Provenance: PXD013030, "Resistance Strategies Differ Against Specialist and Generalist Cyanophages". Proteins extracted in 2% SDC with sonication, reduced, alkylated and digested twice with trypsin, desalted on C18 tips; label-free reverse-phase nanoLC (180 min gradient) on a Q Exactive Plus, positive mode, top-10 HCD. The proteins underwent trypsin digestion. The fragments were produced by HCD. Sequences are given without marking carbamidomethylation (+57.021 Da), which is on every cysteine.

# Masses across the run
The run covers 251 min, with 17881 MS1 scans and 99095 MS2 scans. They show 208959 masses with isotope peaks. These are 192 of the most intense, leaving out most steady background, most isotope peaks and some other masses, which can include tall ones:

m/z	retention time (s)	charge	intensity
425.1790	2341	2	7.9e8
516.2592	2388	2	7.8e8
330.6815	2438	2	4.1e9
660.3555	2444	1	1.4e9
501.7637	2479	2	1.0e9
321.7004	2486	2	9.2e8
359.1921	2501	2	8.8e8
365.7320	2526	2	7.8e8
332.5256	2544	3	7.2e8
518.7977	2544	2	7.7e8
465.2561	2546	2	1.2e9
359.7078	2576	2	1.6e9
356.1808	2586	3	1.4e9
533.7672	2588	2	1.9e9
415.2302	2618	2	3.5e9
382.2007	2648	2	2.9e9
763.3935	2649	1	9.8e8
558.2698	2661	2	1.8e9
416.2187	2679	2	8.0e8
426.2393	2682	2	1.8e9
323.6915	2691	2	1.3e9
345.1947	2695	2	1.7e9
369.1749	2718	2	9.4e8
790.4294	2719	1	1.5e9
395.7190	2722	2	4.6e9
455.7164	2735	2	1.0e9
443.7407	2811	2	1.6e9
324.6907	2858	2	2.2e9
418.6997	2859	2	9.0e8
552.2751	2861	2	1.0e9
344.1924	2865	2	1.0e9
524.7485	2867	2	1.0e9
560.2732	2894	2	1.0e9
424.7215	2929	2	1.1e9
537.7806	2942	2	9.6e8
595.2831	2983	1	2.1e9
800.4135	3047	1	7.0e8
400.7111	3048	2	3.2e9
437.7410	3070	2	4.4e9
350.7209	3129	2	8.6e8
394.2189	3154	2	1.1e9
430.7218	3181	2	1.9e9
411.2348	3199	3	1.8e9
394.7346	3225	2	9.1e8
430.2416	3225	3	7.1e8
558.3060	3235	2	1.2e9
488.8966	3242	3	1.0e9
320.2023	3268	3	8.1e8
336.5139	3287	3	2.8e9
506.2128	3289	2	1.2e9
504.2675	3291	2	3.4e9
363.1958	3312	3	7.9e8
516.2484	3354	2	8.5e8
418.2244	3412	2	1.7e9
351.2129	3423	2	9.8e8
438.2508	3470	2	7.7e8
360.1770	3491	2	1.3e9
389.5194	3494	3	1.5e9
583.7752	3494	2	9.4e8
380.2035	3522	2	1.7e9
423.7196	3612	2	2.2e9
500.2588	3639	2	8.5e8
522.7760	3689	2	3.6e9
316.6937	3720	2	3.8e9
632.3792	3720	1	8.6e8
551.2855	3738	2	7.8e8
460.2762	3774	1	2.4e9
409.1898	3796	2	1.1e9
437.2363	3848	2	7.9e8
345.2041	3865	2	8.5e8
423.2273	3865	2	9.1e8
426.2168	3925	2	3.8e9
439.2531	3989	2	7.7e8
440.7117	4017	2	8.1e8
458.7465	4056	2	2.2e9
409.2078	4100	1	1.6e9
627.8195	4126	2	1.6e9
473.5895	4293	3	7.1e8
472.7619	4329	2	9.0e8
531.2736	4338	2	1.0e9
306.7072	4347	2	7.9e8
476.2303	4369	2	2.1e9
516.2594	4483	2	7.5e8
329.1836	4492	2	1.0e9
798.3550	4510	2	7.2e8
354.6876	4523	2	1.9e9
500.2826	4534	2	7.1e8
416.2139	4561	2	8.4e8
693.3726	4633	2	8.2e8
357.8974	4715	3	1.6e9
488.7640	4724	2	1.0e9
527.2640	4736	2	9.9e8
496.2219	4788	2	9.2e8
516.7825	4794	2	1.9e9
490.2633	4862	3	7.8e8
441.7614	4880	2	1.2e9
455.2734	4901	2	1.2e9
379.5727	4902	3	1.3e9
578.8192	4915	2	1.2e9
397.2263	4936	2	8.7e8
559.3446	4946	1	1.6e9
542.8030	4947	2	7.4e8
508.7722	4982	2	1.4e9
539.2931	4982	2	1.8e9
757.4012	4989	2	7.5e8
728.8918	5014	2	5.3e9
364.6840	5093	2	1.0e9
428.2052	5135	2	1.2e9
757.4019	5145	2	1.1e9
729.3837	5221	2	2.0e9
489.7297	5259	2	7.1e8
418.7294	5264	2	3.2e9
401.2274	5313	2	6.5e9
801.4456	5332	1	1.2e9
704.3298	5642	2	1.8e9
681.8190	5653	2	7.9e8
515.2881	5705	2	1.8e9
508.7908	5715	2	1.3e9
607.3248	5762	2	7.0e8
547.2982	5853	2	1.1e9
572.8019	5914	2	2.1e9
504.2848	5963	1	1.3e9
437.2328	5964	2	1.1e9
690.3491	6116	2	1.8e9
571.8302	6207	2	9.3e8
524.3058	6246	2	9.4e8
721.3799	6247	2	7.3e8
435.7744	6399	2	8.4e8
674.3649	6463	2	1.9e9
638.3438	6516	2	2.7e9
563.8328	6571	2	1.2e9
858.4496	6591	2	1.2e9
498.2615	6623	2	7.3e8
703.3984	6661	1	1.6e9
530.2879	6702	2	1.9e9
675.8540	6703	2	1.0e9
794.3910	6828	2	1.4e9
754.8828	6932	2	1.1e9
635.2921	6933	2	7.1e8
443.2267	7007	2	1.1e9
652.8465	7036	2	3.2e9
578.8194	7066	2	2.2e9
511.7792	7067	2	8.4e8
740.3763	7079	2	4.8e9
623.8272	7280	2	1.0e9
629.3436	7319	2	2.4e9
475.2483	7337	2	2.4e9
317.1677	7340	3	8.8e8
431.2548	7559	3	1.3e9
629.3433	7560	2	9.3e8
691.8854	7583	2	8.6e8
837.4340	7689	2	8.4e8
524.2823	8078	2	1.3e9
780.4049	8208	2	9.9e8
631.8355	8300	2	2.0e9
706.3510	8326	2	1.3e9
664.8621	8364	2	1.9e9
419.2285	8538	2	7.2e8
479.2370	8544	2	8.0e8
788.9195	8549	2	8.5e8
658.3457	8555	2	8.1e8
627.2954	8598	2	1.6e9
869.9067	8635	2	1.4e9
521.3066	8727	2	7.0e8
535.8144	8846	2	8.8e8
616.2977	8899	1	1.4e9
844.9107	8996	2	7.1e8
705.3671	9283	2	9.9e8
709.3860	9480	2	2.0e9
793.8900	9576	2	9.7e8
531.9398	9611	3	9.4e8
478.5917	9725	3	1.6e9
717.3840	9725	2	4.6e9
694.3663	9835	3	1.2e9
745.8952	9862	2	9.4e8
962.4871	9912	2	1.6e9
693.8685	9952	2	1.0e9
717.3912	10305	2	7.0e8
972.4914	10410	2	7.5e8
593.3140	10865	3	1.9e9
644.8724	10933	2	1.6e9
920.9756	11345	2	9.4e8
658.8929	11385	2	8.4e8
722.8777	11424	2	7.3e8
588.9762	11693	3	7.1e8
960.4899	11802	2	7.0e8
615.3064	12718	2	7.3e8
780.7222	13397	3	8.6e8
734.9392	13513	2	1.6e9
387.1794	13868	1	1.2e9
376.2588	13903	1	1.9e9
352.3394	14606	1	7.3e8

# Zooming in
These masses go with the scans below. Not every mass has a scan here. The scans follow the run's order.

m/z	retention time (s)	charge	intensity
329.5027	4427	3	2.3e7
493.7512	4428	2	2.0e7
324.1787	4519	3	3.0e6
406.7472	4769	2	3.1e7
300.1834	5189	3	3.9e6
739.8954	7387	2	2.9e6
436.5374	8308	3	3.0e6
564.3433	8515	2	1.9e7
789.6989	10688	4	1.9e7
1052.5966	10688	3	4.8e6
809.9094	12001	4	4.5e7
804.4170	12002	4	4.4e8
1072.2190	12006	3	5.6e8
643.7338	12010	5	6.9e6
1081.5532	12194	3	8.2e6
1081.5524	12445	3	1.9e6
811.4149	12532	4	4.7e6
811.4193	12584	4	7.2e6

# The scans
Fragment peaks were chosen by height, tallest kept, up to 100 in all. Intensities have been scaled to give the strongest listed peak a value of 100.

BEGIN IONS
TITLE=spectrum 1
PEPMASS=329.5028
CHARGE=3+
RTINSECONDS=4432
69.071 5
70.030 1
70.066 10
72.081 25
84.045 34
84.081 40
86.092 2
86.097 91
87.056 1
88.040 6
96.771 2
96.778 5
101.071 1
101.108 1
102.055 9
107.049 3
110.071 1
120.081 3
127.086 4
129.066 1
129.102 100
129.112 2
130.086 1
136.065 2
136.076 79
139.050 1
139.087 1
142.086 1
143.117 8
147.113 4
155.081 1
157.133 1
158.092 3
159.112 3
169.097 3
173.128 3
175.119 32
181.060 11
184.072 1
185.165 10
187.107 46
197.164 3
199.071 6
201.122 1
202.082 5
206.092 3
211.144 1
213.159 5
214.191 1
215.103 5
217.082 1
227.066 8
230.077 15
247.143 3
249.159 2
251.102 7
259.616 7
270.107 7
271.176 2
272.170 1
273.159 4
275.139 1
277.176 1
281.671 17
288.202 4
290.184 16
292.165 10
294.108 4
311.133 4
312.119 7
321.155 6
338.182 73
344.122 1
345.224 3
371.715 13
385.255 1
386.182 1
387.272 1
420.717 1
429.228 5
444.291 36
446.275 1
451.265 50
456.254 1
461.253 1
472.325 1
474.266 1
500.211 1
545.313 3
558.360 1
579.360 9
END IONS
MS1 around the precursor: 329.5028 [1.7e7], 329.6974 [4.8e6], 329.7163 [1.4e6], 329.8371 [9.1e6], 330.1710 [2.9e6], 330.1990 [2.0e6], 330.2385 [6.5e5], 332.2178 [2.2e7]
Labelled peaks: 175.119 = y1+ +R; 338.182 = y2+ +Y; 451.265 = y3+ +I; 579.360 = y4+ +K; 290.184 = y4++; 371.715 = y5++ +Y; 429.228 = y6++ +D; 158.092 = y1-NH3+; 321.155 = y2-NH3+; 281.671 = y4-NH3++; 420.717 = y6-NH3++; 227.066 = b2-H2O+; 259.616 = b4-H2O++; 102.055 = a1+; 217.082 = a2+; 292.165 = int(YK); 84.045 = immonium E-H2O; 84.081 = immonium K-NH3; 86.097 = immonium L/I; 88.040 = immonium D; 101.108 = immonium K; 129.112 = immonium R; 136.076 = immonium Y
Proposed sequence: EDYKIYR, 99%

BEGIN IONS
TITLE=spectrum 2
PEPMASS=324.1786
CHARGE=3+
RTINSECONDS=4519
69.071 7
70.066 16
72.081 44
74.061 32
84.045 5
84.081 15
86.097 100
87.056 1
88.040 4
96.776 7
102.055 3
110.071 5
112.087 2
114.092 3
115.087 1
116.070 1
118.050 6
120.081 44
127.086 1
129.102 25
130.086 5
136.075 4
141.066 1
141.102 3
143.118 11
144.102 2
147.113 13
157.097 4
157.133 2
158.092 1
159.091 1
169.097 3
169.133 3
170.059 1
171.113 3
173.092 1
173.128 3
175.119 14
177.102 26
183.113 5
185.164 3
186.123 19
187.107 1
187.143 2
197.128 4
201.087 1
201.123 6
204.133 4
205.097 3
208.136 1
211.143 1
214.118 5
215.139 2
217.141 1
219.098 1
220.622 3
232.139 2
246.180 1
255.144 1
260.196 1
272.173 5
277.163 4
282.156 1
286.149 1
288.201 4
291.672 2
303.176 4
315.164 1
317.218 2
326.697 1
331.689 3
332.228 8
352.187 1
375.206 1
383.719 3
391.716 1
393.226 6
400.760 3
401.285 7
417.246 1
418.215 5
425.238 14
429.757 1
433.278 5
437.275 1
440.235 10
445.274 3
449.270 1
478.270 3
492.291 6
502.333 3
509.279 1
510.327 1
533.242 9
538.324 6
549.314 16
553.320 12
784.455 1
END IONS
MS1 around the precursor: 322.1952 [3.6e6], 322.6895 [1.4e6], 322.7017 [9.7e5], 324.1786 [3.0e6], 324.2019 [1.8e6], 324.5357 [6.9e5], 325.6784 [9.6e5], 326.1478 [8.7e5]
Labelled peaks: 175.119 = y1+ +R; 303.176 = y2+ +Q; 440.235 = y3+ +H; 220.622 = y3++; 553.320 = y4+ +I; 277.163 = y4++; 326.697 = y5++ +V; 383.719 = y6++ +N; 205.097 = b2+ +GF; 158.092 = y1-NH3+; 286.149 = y2-NH3+; 375.206 = y6-NH3++; 177.102 = a2+; 186.123 = int(NV-CO); 214.118 = int(NV); 72.081 = immonium V; 84.045 = immonium Q-NH3; 86.097 = immonium L/I; 87.056 = immonium N; 110.071 = immonium H; 112.087 = immonium R-NH3; 120.081 = immonium F
Proposed sequence: GFNVIHQR, 99%

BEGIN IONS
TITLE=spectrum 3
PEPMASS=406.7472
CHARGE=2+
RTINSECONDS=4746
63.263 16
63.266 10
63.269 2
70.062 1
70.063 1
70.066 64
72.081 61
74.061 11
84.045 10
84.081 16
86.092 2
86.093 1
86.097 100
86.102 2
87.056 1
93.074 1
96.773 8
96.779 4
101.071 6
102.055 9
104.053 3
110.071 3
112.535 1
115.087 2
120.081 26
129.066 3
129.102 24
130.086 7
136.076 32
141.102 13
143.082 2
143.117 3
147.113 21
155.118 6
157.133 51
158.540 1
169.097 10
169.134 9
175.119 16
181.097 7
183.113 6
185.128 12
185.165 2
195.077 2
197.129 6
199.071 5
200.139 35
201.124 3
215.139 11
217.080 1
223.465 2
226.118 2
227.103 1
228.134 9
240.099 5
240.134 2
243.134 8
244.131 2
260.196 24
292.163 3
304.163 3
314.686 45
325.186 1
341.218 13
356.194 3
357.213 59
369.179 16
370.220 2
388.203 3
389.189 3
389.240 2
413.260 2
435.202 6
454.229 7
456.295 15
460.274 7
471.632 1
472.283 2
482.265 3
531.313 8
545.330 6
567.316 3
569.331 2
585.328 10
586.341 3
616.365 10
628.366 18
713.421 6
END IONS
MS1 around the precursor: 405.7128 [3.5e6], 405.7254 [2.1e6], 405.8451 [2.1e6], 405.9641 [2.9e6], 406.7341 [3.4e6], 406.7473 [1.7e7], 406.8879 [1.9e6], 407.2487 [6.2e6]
Labelled peaks: 147.113 = y1+ +K; 260.196 = y2+ +I; 389.240 = y3+ +E; 460.274 = y4+ +A; 531.313 = y5+ +A; 628.366 = y6+ +P; 314.686 = y6++; 185.128 = b2+ +AI; 129.102 = y1-H2O+; 130.086 = y1-NH3+; 157.133 = a2+; 240.134 = int(PAA); 369.179 = int(PAAE); 70.066 = immonium P; 84.045 = immonium E-H2O; 84.081 = immonium K-NH3; 86.097 = immonium L/I; 102.055 = immonium E
Proposed sequence: AIPAAEIK, 90%

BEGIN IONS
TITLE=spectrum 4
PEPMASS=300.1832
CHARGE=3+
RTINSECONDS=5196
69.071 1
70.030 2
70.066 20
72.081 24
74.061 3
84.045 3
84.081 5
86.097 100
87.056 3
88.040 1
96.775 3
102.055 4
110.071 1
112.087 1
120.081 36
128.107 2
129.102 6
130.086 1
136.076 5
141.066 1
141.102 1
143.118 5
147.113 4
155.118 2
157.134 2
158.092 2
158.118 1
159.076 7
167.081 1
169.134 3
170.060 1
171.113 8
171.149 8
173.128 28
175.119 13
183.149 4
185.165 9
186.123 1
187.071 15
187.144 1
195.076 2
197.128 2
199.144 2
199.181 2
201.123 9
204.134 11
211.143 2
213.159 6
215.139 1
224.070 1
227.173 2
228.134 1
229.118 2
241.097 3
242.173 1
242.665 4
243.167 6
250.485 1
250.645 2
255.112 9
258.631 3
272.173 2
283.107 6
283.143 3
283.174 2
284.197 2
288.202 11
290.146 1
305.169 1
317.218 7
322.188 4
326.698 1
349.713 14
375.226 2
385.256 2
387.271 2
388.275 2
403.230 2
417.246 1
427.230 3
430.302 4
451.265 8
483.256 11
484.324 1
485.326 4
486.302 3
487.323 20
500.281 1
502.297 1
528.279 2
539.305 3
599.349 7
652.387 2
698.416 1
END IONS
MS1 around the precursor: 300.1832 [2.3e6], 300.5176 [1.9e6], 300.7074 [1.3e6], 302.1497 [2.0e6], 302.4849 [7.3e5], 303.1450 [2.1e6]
Labelled peaks: -
Proposed sequence: not identified

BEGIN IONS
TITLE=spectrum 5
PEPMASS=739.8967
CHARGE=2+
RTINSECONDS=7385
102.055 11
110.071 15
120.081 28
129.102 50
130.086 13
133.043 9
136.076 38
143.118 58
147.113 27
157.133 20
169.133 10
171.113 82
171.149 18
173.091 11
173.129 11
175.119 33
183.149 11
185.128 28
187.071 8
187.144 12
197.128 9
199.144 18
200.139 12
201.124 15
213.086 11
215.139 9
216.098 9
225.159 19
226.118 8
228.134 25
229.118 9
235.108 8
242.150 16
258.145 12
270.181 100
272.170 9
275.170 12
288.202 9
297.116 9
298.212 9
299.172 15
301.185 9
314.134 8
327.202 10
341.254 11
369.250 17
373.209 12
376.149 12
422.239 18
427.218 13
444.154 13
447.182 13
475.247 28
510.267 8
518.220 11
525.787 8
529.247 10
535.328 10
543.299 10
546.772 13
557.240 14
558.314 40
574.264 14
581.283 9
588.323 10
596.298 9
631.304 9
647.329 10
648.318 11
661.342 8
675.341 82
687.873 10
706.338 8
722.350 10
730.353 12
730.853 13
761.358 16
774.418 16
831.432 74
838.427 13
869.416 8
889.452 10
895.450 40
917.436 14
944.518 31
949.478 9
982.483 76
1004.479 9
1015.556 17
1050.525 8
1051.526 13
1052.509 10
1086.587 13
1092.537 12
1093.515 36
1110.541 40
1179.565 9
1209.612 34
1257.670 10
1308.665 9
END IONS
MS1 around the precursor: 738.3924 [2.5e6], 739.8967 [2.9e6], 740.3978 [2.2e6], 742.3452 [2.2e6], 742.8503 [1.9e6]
Labelled peaks: 147.113 = y1+ +K; 275.170 = y2+ +Q; 422.239 = y3+ +F; 535.328 = y4+ +L; 838.427 = y7+ +SSE; 895.450 = y8+ +G; 982.483 = y9+ +S; 1110.541 = y10+ +Q; 1209.612 = y11+ +V; 171.113 = b2+ +AV; 270.181 = b3+ +V; 369.250 = b4+ +V; 129.102 = y1-H2O+; 130.086 = y1-NH3+; 258.145 = y2-NH3+; 1092.537 = y10-H2O+; 1093.515 = y10-NH3+; 546.772 = y10-H2O++; 596.298 = y11-H2O++; 143.118 = a2+; 341.254 = a4+; 298.212 = int(VVV); 327.202 = int(VVQ); 102.055 = immonium E; 120.081 = immonium F
Proposed sequence: AVVVQSGSSELFQK, 99%

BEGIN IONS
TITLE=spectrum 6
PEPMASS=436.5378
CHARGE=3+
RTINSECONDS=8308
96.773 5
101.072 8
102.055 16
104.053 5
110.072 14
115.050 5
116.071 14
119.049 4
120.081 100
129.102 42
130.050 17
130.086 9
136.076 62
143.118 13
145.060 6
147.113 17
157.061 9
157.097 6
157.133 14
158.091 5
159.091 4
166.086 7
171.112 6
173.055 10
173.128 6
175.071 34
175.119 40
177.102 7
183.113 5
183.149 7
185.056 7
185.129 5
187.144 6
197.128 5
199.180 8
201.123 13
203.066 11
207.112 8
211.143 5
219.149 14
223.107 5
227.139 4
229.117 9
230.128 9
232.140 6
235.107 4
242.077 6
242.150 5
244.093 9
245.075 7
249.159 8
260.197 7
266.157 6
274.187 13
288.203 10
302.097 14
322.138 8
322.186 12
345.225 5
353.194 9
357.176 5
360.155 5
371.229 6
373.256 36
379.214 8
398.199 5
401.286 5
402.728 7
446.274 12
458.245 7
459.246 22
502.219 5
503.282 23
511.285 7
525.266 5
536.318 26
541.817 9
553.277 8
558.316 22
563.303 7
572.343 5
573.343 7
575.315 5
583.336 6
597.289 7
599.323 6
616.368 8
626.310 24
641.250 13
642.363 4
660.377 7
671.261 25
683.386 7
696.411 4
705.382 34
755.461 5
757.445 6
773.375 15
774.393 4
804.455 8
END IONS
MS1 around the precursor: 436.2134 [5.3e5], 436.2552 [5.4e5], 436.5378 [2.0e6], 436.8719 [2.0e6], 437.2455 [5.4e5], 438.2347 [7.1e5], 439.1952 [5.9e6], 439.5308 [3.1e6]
Labelled peaks: 175.119 = y1+ +R; 322.186 = y2+ +F; 459.246 = y3+ +H; 230.128 = y3++; 558.316 = y4+ +V; 705.382 = y5+ +F; 353.194 = y5++; 804.455 = y6+ +V; 402.728 = y6++; 553.277 = y9++ +GED; 398.199 = y10+++ +S; 203.066 = b2+ +DS; 158.091 = y1-NH3+; 185.056 = b2-H2O+; 242.077 = b3-H2O+; 175.071 = a2+; 302.097 = int(GED); 102.055 = immonium E; 110.072 = immonium H; 120.081 = immonium F
Proposed sequence: DSGEDVFVHFR, 99%

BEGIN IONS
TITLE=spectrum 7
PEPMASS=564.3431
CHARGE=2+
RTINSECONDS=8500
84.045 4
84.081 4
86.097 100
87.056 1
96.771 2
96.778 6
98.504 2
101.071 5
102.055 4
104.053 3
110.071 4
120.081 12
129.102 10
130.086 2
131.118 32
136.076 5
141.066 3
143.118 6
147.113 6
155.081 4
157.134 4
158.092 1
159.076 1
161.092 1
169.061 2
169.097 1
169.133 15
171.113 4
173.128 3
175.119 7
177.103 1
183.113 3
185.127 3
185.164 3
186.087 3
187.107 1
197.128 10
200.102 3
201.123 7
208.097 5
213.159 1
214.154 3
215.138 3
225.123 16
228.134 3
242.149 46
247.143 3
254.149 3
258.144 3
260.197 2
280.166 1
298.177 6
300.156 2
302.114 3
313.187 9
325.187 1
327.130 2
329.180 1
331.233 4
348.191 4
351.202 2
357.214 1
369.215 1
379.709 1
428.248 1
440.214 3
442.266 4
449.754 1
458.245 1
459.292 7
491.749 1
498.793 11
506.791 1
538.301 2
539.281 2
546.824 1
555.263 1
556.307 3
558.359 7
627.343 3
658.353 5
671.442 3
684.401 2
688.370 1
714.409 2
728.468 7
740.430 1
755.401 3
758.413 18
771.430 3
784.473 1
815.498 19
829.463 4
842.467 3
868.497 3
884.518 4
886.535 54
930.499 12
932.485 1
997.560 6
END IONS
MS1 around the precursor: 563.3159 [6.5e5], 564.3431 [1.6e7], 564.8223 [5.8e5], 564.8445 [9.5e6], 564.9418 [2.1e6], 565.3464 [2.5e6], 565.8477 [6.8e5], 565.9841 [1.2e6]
Labelled peaks: 147.113 = y1+ +K; 260.197 = y2+ +L; 331.233 = y3+ +A; 459.292 = y4+ +Q; 558.359 = y5+ +V; 671.442 = y6+ +L; 728.468 = y7+ +G; 815.498 = y8+ +S; 886.535 = y9+ +A; 242.149 = b2+ +LQ; 313.187 = b3+ +A; 129.102 = y1-H2O+; 130.086 = y1-NH3+; 442.266 = y4-NH3+; 997.560 = y10-NH3+; 498.793 = y10-H2O++; 225.123 = b2-NH3+; 440.214 = b5-NH3+; 214.154 = a2+; 141.066 = int(AS-H2O); 143.118 = int(GL-CO); 157.134 = int(AL-CO); 159.076 = int(AS); 171.113 = int(GL); 185.127 = int(AL); 185.164 = int(LV-CO); 200.102 = int(QA); 213.159 = int(LV); 228.134 = int(VQ); 258.144 = int(SGL); 329.180 = int(ASGL); 357.214 = int(SGLV); 84.045 = immonium Q-NH3; 84.081 = immonium K-NH3; 86.097 = immonium L/I; 101.071 = immonium Q
Proposed sequence: LQASGLVQALK, 99%

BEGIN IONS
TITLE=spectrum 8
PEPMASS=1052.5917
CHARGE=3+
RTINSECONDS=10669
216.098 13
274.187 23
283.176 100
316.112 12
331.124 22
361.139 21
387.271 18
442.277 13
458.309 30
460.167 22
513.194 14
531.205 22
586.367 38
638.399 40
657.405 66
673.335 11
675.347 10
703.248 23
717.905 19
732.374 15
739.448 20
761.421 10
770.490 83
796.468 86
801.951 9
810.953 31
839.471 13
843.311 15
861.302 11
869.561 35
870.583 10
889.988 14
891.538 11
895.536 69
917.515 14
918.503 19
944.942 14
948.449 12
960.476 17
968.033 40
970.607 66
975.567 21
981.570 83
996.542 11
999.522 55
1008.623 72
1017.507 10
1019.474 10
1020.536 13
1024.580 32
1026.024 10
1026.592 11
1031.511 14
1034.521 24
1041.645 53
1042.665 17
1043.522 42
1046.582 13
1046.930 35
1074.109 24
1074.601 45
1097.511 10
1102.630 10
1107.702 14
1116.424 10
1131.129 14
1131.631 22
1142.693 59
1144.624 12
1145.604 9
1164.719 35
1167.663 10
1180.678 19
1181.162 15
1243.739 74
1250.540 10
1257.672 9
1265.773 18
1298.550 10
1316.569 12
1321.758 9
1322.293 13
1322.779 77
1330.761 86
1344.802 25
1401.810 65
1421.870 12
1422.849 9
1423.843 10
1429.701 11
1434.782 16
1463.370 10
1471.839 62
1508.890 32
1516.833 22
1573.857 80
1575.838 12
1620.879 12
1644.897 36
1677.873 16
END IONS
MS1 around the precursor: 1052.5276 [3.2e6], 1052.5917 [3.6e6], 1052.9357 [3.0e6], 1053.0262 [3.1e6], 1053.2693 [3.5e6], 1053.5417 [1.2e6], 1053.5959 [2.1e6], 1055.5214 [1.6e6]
Labelled peaks: 442.277 = y4+; 638.399 = y6+ +PV; 739.448 = y7+ +T; 796.468 = y8+ +G; 895.536 = y9+ +V; 1008.623 = y10+ +I; 1107.702 = y11+ +V; 1164.719 = y12+ +G; 1265.773 = y13+ +T; 1322.779 = y14+ +G; 1421.870 = y15+ +V; 1508.890 = y16+ +S; 1026.592 = y22++; 1330.761 = y28++; 1471.839 = y31++ +PGK; 917.515 = b19++; 996.542 = b21++ +GT; 1074.601 = b23++ +GV; 1131.129 = b24++ +I; 1180.678 = b25++ +V; 1434.782 = b31++; 1131.631 = y24-H2O++; 1321.758 = y28-H2O++; 283.176 = a3+; 1046.582 = parent-H2O+++; 1046.930 = parent-NH3+++; 216.098 = int(GTG)
Proposed sequence: NVPGKPGLLLDKDGSGVSVGTGVIVGTPVGPLR, 90%

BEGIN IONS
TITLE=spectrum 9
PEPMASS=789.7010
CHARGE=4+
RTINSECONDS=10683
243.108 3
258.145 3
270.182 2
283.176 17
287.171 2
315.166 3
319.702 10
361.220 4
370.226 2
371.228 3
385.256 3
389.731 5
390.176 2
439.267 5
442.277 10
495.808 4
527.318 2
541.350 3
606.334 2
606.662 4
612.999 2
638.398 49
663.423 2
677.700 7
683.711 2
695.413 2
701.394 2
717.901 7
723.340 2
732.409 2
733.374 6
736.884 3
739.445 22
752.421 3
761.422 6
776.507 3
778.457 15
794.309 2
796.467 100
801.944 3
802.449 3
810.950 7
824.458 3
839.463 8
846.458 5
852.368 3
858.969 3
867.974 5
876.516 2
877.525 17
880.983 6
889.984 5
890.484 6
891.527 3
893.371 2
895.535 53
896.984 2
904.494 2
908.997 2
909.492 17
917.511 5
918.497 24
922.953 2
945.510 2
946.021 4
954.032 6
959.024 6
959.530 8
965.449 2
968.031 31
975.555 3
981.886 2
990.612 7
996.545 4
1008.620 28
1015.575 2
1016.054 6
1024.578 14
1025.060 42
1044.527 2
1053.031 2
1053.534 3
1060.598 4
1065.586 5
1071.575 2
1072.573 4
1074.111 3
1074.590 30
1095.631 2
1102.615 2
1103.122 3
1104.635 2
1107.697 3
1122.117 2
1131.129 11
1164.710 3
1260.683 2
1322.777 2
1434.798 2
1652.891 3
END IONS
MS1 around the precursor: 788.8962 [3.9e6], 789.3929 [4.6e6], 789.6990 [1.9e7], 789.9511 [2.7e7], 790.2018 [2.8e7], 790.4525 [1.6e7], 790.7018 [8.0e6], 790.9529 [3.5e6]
The same neutral mass as scan 8, at another charge and at about the same time. The peaks in common include scan 8's y6+, y7+, y8+, y9+, y10+, y11+, y12+ and y14+.
Labelled peaks: 385.256 = y3+ +PLR; 442.277 = y4+ +G; 541.350 = y5+ +V; 638.398 = y6+ +P; 319.702 = y6++; 739.445 = y7+ +T; 370.226 = y7++; 796.467 = y8+ +G; 895.535 = y9+ +V; 1008.620 = y10+ +I; 1107.697 = y11+ +V; 1164.710 = y12+ +G; 1322.777 = y14+ +GT; 1104.635 = b11+; 824.458 = b17++; 867.974 = b18++ +S; 917.511 = b19++ +V; 946.021 = b20++ +G; 996.545 = b21++ +T; 1025.060 = b22++ +G; 683.711 = b22+++; 1074.590 = b23++ +V; 1131.129 = b24++ +I; 1434.798 = b31++; 361.220 = y7-H2O++; 778.457 = y8-H2O+; 389.731 = y8-H2O++; 877.525 = y9-H2O+; 439.267 = y9-H2O++; 990.612 = y10-H2O+; 495.808 = y10-H2O++; 858.969 = b18-H2O++; 908.997 = b19-NH3++; 1016.054 = b22-H2O++; 1065.586 = b23-H2O++; 1122.117 = b24-H2O++; 283.176 = a3+; 258.145 = int(VGT); 270.182 = int(GVI); 315.166 = int(VGTG); 371.228 = int(TGVI)
Proposed sequence: NVPGKPGLLLDKDGSGVSVGTGVIVGTPVGPLR, 98%

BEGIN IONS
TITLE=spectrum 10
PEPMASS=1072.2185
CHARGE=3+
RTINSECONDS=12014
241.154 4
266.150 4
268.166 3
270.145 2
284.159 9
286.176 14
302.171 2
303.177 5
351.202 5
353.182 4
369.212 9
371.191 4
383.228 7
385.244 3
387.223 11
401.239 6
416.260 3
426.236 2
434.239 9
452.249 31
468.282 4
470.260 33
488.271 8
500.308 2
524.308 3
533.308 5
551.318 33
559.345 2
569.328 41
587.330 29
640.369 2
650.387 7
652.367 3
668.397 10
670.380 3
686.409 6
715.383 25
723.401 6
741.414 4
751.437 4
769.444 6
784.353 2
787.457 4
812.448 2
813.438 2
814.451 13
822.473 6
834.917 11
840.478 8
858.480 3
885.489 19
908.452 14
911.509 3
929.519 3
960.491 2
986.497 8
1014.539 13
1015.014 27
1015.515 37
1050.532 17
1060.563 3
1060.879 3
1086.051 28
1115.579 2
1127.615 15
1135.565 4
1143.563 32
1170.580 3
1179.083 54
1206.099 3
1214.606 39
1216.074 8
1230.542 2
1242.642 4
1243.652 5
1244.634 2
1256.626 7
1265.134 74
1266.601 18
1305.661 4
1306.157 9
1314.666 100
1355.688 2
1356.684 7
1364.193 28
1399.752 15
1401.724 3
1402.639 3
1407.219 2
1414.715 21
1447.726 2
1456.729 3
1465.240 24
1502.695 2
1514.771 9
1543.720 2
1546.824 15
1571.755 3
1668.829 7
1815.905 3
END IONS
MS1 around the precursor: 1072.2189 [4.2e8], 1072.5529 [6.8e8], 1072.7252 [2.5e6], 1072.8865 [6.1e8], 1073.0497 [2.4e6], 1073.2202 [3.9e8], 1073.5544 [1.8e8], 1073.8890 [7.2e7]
Labelled peaks: 303.177 = y2+ +QR; 416.260 = y3+ +I; 715.383 = y6+ +QGN; 814.451 = y7+ +V; 885.489 = y8+ +A; 1014.539 = y9+ +E; 1127.615 = y10+ +L; 1242.642 = y11+ +D; 1356.684 = y12+ +N; 1668.829 = y15+ +PSQ; 834.917 = y15++; 1815.905 = y16+ +F; 908.452 = y16++; 986.497 = y17++ +R; 1015.014 = y18++ +G; 1050.532 = y19++ +A; 1086.051 = y20++ +A; 1143.563 = y21++ +D; 1179.083 = y22++ +A; 1214.606 = y23++ +A; 1265.134 = y24++ +T; 1364.193 = y26++ +VV; 1414.715 = y27++ +T; 1465.240 = y28++ +T; 1514.771 = y29++ +V; 286.176 = b3+ +SVV; 387.223 = b4+ +T; 488.271 = b5+ +T; 686.409 = b7+ +VV; 787.457 = b8+ +T; 1243.652 = b14+; 1399.752 = b15+ +R; 1546.824 = b16+ +F; 1314.666 = b26++; 1456.729 = b29++ +GNI; 1206.099 = y23-NH3++; 1355.688 = y26-NH3++; 268.166 = b3-H2O+; 369.212 = b4-H2O+; 470.260 = b5-H2O+; 569.328 = b6-H2O+; 668.397 = b7-H2O+; 769.444 = b8-H2O+; 840.478 = b9-H2O+; 813.438 = b17-H2O++; 1305.661 = b26-H2O++; 1306.157 = b26-NH3++; 1447.726 = b29-H2O++; 284.159 = int(VTT-H2O); 302.171 = int(VTT); 401.239 = int(VVTT); 1015.515 = y18++ 13C
Proposed sequence: SVVTTVVTAADAAGRFPSQNDLEAVQGNIQR, 99%

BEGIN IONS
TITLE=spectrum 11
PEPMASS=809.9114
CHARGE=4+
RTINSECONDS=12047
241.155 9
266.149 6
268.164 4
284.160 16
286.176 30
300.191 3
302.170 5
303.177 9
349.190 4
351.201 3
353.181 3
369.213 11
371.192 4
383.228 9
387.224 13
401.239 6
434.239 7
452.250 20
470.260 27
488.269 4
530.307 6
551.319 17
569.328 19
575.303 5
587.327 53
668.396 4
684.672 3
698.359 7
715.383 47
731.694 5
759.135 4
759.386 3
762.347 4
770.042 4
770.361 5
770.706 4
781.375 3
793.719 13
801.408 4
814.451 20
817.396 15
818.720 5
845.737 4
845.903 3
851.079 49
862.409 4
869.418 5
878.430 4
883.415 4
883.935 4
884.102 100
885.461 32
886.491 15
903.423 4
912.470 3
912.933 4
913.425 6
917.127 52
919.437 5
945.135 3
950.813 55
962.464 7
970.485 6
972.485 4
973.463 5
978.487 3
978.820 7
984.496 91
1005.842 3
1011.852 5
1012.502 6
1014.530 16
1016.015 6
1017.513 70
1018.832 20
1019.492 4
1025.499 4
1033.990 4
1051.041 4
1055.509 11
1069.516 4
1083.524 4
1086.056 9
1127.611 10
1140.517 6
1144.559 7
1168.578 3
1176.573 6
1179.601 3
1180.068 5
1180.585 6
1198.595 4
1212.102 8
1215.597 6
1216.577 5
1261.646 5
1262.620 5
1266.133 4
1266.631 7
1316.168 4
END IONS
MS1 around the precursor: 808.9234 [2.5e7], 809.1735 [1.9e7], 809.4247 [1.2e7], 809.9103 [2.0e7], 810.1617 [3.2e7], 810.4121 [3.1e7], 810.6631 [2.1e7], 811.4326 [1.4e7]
Labelled peaks: -
Proposed sequence: no confident match

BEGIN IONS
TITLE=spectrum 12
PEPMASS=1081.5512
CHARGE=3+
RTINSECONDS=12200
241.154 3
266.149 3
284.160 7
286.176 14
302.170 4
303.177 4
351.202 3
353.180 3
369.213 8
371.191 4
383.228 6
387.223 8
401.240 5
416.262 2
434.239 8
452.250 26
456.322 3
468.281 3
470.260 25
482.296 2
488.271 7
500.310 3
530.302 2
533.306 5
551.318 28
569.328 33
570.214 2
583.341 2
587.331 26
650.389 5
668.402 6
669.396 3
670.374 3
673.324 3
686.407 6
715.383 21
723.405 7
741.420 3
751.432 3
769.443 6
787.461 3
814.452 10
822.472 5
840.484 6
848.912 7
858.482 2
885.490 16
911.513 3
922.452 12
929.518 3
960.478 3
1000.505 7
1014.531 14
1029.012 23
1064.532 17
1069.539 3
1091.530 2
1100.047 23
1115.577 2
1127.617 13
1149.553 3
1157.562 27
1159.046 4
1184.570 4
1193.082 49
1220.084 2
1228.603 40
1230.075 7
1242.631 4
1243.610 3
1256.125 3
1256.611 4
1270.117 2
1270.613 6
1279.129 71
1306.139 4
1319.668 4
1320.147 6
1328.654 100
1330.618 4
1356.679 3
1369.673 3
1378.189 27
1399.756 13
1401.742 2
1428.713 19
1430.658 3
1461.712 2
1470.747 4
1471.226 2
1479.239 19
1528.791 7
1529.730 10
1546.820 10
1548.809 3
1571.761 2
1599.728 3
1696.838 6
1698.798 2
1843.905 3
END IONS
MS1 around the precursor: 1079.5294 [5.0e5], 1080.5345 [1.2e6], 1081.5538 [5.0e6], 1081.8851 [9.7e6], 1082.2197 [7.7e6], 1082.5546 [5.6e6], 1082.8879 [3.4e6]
Relative to scan 10, the neutral mass is about 28.00 Da heavier. The peaks in common include that scan's y3+, y6+, y7+, y8+, y9+, y10+, y11+ and y12+. Shifted by that mass, divided by the ion's charge: that scan's b26++ to 1328.654, b29++ to 1470.747, y15+ to 1696.838, y15++ to 848.912, y16+ to 1843.905.
Labelled peaks: 303.177 = y2+ +QR; 416.262 = y3+ +I; 530.302 = y4+ +N; 715.383 = y6+ +QG; 814.452 = y7+ +V; 885.490 = y8+ +A; 1014.531 = y9+ +E; 1127.617 = y10+ +L; 1242.631 = y11+ +D; 1356.679 = y12+ +N; 1696.838 = y15+ +PS(+27.99)Q; 848.912 = y15++; 1843.905 = y16+ +F; 922.452 = y16++; 1000.505 = y17++ +R; 1029.012 = y18++ +G; 1064.532 = y19++ +A; 1100.047 = y20++ +A; 1157.562 = y21++ +D; 1193.082 = y22++ +A; 1228.603 = y23++ +A; 1279.129 = y24++ +T; 1378.189 = y26++ +VV; 1428.713 = y27++ +T; 1479.239 = y28++ +T; 1528.791 = y29++ +V; 286.176 = b3+ +SVV; 387.223 = b4+ +T; 488.271 = b5+ +T; 587.331 = b6+ +V; 686.407 = b7+ +V; 787.461 = b8+ +T; 858.482 = b9+ +A; 929.518 = b10+ +A; 1115.577 = b12+ +DA; 1399.756 = b15+ +AGR; 1546.820 = b16+ +F; 1328.654 = b26++; 1470.747 = b29++ +GNI; 1091.530 = y20-NH3++; 1184.570 = y22-NH3++; 1220.084 = y23-NH3++; 1270.117 = y24-H2O++; 1270.613 = y24-NH3++; 1369.673 = y26-NH3++; 369.213 = b4-H2O+; 470.260 = b5-H2O+; 569.328 = b6-H2O+; 668.402 = b7-H2O+; 769.443 = b8-H2O+; 840.484 = b9-H2O+; 911.513 = b10-H2O+; 1256.125 = b25-NH3++; 1319.668 = b26-H2O++; 1320.147 = b26-NH3++; 1461.712 = b29-H2O++; 284.160 = int(VTT-H2O); 302.170 = int(VTT); 401.240 = int(VVTT); 570.214 = int(PS(+27.99)QND)
Proposed sequence: SVVTTVVTAADAAGRFPS(+27.99)QNDLEAVQGNIQR, 80%; or something else, 20%

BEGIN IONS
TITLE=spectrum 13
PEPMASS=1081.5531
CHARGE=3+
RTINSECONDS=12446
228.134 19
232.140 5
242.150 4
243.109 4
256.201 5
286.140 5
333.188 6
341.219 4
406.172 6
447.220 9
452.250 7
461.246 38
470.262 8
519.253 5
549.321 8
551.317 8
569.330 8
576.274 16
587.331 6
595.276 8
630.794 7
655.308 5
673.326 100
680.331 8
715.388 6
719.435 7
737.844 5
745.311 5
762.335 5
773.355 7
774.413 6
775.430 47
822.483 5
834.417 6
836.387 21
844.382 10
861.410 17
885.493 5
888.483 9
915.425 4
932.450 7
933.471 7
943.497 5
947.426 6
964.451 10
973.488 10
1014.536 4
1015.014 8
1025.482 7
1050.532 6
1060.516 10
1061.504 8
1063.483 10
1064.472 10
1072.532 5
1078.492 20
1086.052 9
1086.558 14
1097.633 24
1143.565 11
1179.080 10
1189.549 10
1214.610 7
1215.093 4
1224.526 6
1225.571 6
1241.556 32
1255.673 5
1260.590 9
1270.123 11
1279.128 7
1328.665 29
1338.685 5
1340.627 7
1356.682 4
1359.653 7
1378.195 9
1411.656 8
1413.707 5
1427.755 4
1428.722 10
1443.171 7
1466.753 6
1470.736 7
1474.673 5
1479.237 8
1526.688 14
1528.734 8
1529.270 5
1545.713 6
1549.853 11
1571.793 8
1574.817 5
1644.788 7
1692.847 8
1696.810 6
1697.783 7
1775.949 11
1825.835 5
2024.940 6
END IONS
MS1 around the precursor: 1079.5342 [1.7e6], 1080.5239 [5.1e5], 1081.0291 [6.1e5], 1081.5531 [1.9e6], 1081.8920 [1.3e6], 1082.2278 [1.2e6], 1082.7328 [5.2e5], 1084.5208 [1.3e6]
Relative to scan 10, the neutral mass is about 28.00 Da heavier. Shared peaks include that scan's y8+, y9+, y12+, y18++, y19++, y20++, y21++ and y22++. Moved by the same mass, divided by the ion's charge: that scan's b15+ to 1427.755, b16+ to 1574.817, b26++ to 1328.665, b29++ to 1470.736, y24++ to 1279.128.
Labelled peaks: 715.388 = y6+; 885.493 = y8+ +AV; 1014.536 = y9+ +E; 1356.682 = y12+ +NDL; 1571.793 = y14+ +SQ; 1015.014 = y18++; 1050.532 = y19++ +A; 1086.052 = y20++ +A; 1143.565 = y21++ +D; 1179.080 = y22++ +A; 1279.128 = y24++ +T(+27.99)A; 1378.195 = y26++ +VV; 1428.722 = y27++ +T; 1479.237 = y28++ +T; 587.331 = b6+; 1072.532 = b11+; 1214.610 = b13+ +AA; 1427.755 = b15+ +GR; 1574.817 = b16+ +F; 1215.093 = b24++; 1328.665 = b26++ +VQ; 1470.736 = b29++ +GNI; 1338.685 = y12-H2O+; 1466.753 = y13-H2O+; 1270.123 = y24-H2O++; 470.262 = b5-H2O+; 569.330 = b6-H2O+; 655.308 = int(PSQNDL); 1086.558 = y20++ 13C
Proposed sequence: SVVTTVVT(+27.99)AADAAGRFPSQNDLEAVQGNIQR, 85%; or something else, 15%

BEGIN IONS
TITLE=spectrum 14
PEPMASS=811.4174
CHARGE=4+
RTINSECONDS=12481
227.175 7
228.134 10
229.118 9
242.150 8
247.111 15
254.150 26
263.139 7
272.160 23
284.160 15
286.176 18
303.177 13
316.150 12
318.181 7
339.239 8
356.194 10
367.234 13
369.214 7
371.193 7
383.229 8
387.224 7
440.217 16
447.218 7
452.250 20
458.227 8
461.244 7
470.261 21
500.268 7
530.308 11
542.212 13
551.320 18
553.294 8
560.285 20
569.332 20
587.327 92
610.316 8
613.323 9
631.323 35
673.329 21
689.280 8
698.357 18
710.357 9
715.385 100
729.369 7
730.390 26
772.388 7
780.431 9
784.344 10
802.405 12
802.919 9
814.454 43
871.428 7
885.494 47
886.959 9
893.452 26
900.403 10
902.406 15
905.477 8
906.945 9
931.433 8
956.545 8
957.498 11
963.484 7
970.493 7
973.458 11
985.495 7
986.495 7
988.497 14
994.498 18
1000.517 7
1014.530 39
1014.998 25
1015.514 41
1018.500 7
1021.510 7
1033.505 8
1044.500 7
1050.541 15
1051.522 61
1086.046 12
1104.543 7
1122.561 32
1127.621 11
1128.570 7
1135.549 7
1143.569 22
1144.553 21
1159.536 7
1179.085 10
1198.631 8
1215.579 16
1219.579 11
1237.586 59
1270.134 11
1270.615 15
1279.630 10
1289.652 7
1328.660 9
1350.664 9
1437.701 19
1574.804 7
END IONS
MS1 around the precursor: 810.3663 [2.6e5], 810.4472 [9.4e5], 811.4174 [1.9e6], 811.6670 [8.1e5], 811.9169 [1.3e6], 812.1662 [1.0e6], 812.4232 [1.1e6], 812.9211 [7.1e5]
Same neutral mass as scan 13, in a different charge state. Shared peaks include scan 13's b26++, y6+, y8+, y9+, y18++, y19++, y20++ and y22++.
Labelled peaks: 303.177 = y2+ +QR; 530.308 = y4+ +NI; 587.327 = y5+ +G; 715.385 = y6+ +Q; 814.454 = y7+ +V; 885.494 = y8+ +A; 1014.530 = y9+ +E; 1127.621 = y10+ +L; 986.495 = y17++; 1014.998 = y18++ +G; 1050.541 = y19++ +A; 1086.046 = y20++ +A; 1179.085 = y22++ +AD; 286.176 = b3+ +SVV; 387.224 = b4+ +T; 1143.569 = b12+; 1574.804 = b16+; 1328.660 = b26++; 698.357 = y6-NH3+; 613.323 = y11-NH3++; 1270.134 = y24-H2O++; 1270.615 = y24-NH3++; 369.214 = b4-H2O+; 470.261 = b5-H2O+; 569.332 = b6-H2O+; 871.428 = b18-NH3++; 356.194 = int(NIQ); 371.193 = int(VT(+27.99)AA)
Proposed sequence: SVVTTVVT(+27.99)AADAAGRFPSQNDLEAVQGNIQR, 85%; or something else, 15%

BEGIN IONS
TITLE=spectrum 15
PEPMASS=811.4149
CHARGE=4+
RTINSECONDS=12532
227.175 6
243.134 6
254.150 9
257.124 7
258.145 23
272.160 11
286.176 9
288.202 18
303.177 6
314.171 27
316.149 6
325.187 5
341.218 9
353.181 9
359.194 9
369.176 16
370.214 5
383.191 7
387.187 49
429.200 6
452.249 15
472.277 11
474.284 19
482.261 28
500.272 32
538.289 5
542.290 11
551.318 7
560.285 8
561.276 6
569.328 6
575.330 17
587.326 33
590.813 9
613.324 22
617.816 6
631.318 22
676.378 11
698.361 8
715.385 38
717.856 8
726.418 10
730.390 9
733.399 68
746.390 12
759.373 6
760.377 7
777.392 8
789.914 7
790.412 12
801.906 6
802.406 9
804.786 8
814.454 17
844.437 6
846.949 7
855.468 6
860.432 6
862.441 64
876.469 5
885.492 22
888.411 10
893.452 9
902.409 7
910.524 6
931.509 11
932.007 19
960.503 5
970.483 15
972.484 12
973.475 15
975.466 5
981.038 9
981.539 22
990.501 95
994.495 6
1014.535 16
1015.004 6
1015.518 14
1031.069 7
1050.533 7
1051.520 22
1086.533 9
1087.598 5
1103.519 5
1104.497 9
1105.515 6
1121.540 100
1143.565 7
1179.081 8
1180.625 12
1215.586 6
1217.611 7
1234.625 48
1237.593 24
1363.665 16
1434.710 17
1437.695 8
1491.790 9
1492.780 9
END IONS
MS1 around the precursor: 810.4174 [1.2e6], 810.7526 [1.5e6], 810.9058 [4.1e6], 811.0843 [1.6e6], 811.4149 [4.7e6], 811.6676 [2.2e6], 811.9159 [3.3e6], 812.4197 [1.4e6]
Labelled peaks: 303.177 = y2+ +QR; 587.326 = y5+ +GNI; 715.385 = y6+ +Q; 814.454 = y7+ +V; 885.492 = y8+ +A; 1014.535 = y9+ +E; 1050.533 = y19++; 1143.565 = y21++ +DA; 1179.081 = y22++ +A; 286.176 = b3+ +SVV; 698.361 = y6-NH3+; 777.392 = y14-H2O++; 569.328 = b6-H2O+
Proposed sequence: SVVTTVVT(+27.99)AADAAGRFPSQNDLEAVQGNIQR, 25%; or S(+27.99)VVTTVVTAADAAGRFPSQNDLEAVQGNIQR, 10%; or something else, 65%
Localization is not certain.

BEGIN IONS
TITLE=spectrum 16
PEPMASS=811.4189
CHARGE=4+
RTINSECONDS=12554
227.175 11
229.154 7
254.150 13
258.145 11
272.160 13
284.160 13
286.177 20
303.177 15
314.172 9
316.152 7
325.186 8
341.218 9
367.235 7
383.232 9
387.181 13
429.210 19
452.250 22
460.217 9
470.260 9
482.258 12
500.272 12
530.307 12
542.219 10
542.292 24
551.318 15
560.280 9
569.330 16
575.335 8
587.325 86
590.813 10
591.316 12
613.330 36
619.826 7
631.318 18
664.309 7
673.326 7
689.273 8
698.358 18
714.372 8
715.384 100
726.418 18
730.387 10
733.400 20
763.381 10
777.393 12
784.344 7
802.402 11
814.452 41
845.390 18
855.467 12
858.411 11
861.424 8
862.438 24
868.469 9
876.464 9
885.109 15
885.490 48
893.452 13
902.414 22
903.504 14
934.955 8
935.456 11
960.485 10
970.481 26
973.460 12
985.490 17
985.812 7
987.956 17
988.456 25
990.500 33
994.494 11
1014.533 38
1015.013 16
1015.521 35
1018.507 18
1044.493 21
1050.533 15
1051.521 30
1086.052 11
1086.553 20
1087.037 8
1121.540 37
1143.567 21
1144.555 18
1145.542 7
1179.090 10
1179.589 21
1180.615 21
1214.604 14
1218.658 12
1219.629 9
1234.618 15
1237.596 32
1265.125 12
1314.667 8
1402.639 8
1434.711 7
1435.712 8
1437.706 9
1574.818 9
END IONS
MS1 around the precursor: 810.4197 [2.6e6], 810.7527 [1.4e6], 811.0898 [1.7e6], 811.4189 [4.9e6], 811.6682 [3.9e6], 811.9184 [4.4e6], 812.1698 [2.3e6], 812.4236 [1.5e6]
The same precursor as scan 14. Shared peaks include scan 14's y6+, y7+, y8+, y9+, y18++, y19++, y20++ and y22++.
Labelled peaks: 303.177 = y2+ +QR; 530.307 = y4+ +NI; 587.325 = y5+ +G; 715.384 = y6+ +Q; 814.452 = y7+ +V; 885.490 = y8+ +A; 1014.533 = y9+ +E; 1015.013 = y18++; 1050.533 = y19++ +A; 1086.052 = y20++ +A; 1179.090 = y22++ +AD; 286.177 = b3+ +SVV; 714.372 = b15++; 1574.818 = b16+ +F; 1179.589 = b23++; 698.358 = y6-NH3+; 777.393 = y14-H2O++; 470.260 = b5-H2O+; 569.330 = b6-H2O+; 868.469 = b9-H2O+; 314.172 = int(LEA); 460.217 = int(FPSQ); 542.219 = int(PSQND); 1015.521 = y18++ 13C; 1086.553 = y20++ 13C
Proposed sequence: SVVTTVVT(+27.99)AADAAGRFPSQNDLEAVQGNIQR, 70%; or S(+27.99)VVTTVVTAADAAGRFPSQNDLEAVQGNIQR, 5%; or something else, 25%
Localization is not certain.

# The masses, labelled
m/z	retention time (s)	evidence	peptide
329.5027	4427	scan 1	EDYKIYR
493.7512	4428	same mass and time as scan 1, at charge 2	EDYKIYR
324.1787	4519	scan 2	GFNVIHQR
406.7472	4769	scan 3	AIPAAEIK
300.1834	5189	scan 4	unknown
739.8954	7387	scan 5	AVVVQSGSSELFQK
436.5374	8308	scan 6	DSGEDVFVHFR
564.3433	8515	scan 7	LQASGLVQALK
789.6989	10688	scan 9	NVPGKPGLLLDKDGSGVSVGTGVIVGTPVGPLR
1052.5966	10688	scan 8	NVPGKPGLLLDKDGSGVSVGTGVIVGTPVGPLR
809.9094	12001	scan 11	unknown
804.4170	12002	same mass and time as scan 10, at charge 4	SVVTTVVTAADAAGRFPSQNDLEAVQGNIQR
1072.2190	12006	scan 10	SVVTTVVTAADAAGRFPSQNDLEAVQGNIQR
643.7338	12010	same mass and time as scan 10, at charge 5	SVVTTVVTAADAAGRFPSQNDLEAVQGNIQR
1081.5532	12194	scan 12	SVVTTVVTAADAAGRFPS(+27.99)QNDLEAVQGNIQR (uncertain)
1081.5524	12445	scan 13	SVVTTVVT(+27.99)AADAAGRFPSQNDLEAVQGNIQR
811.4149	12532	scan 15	SVVTTVVT(+27.99)AADAAGRFPSQNDLEAVQGNIQR (only a guess)
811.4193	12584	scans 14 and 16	SVVTTVVT(+27.99)AADAAGRFPSQNDLEAVQGNIQR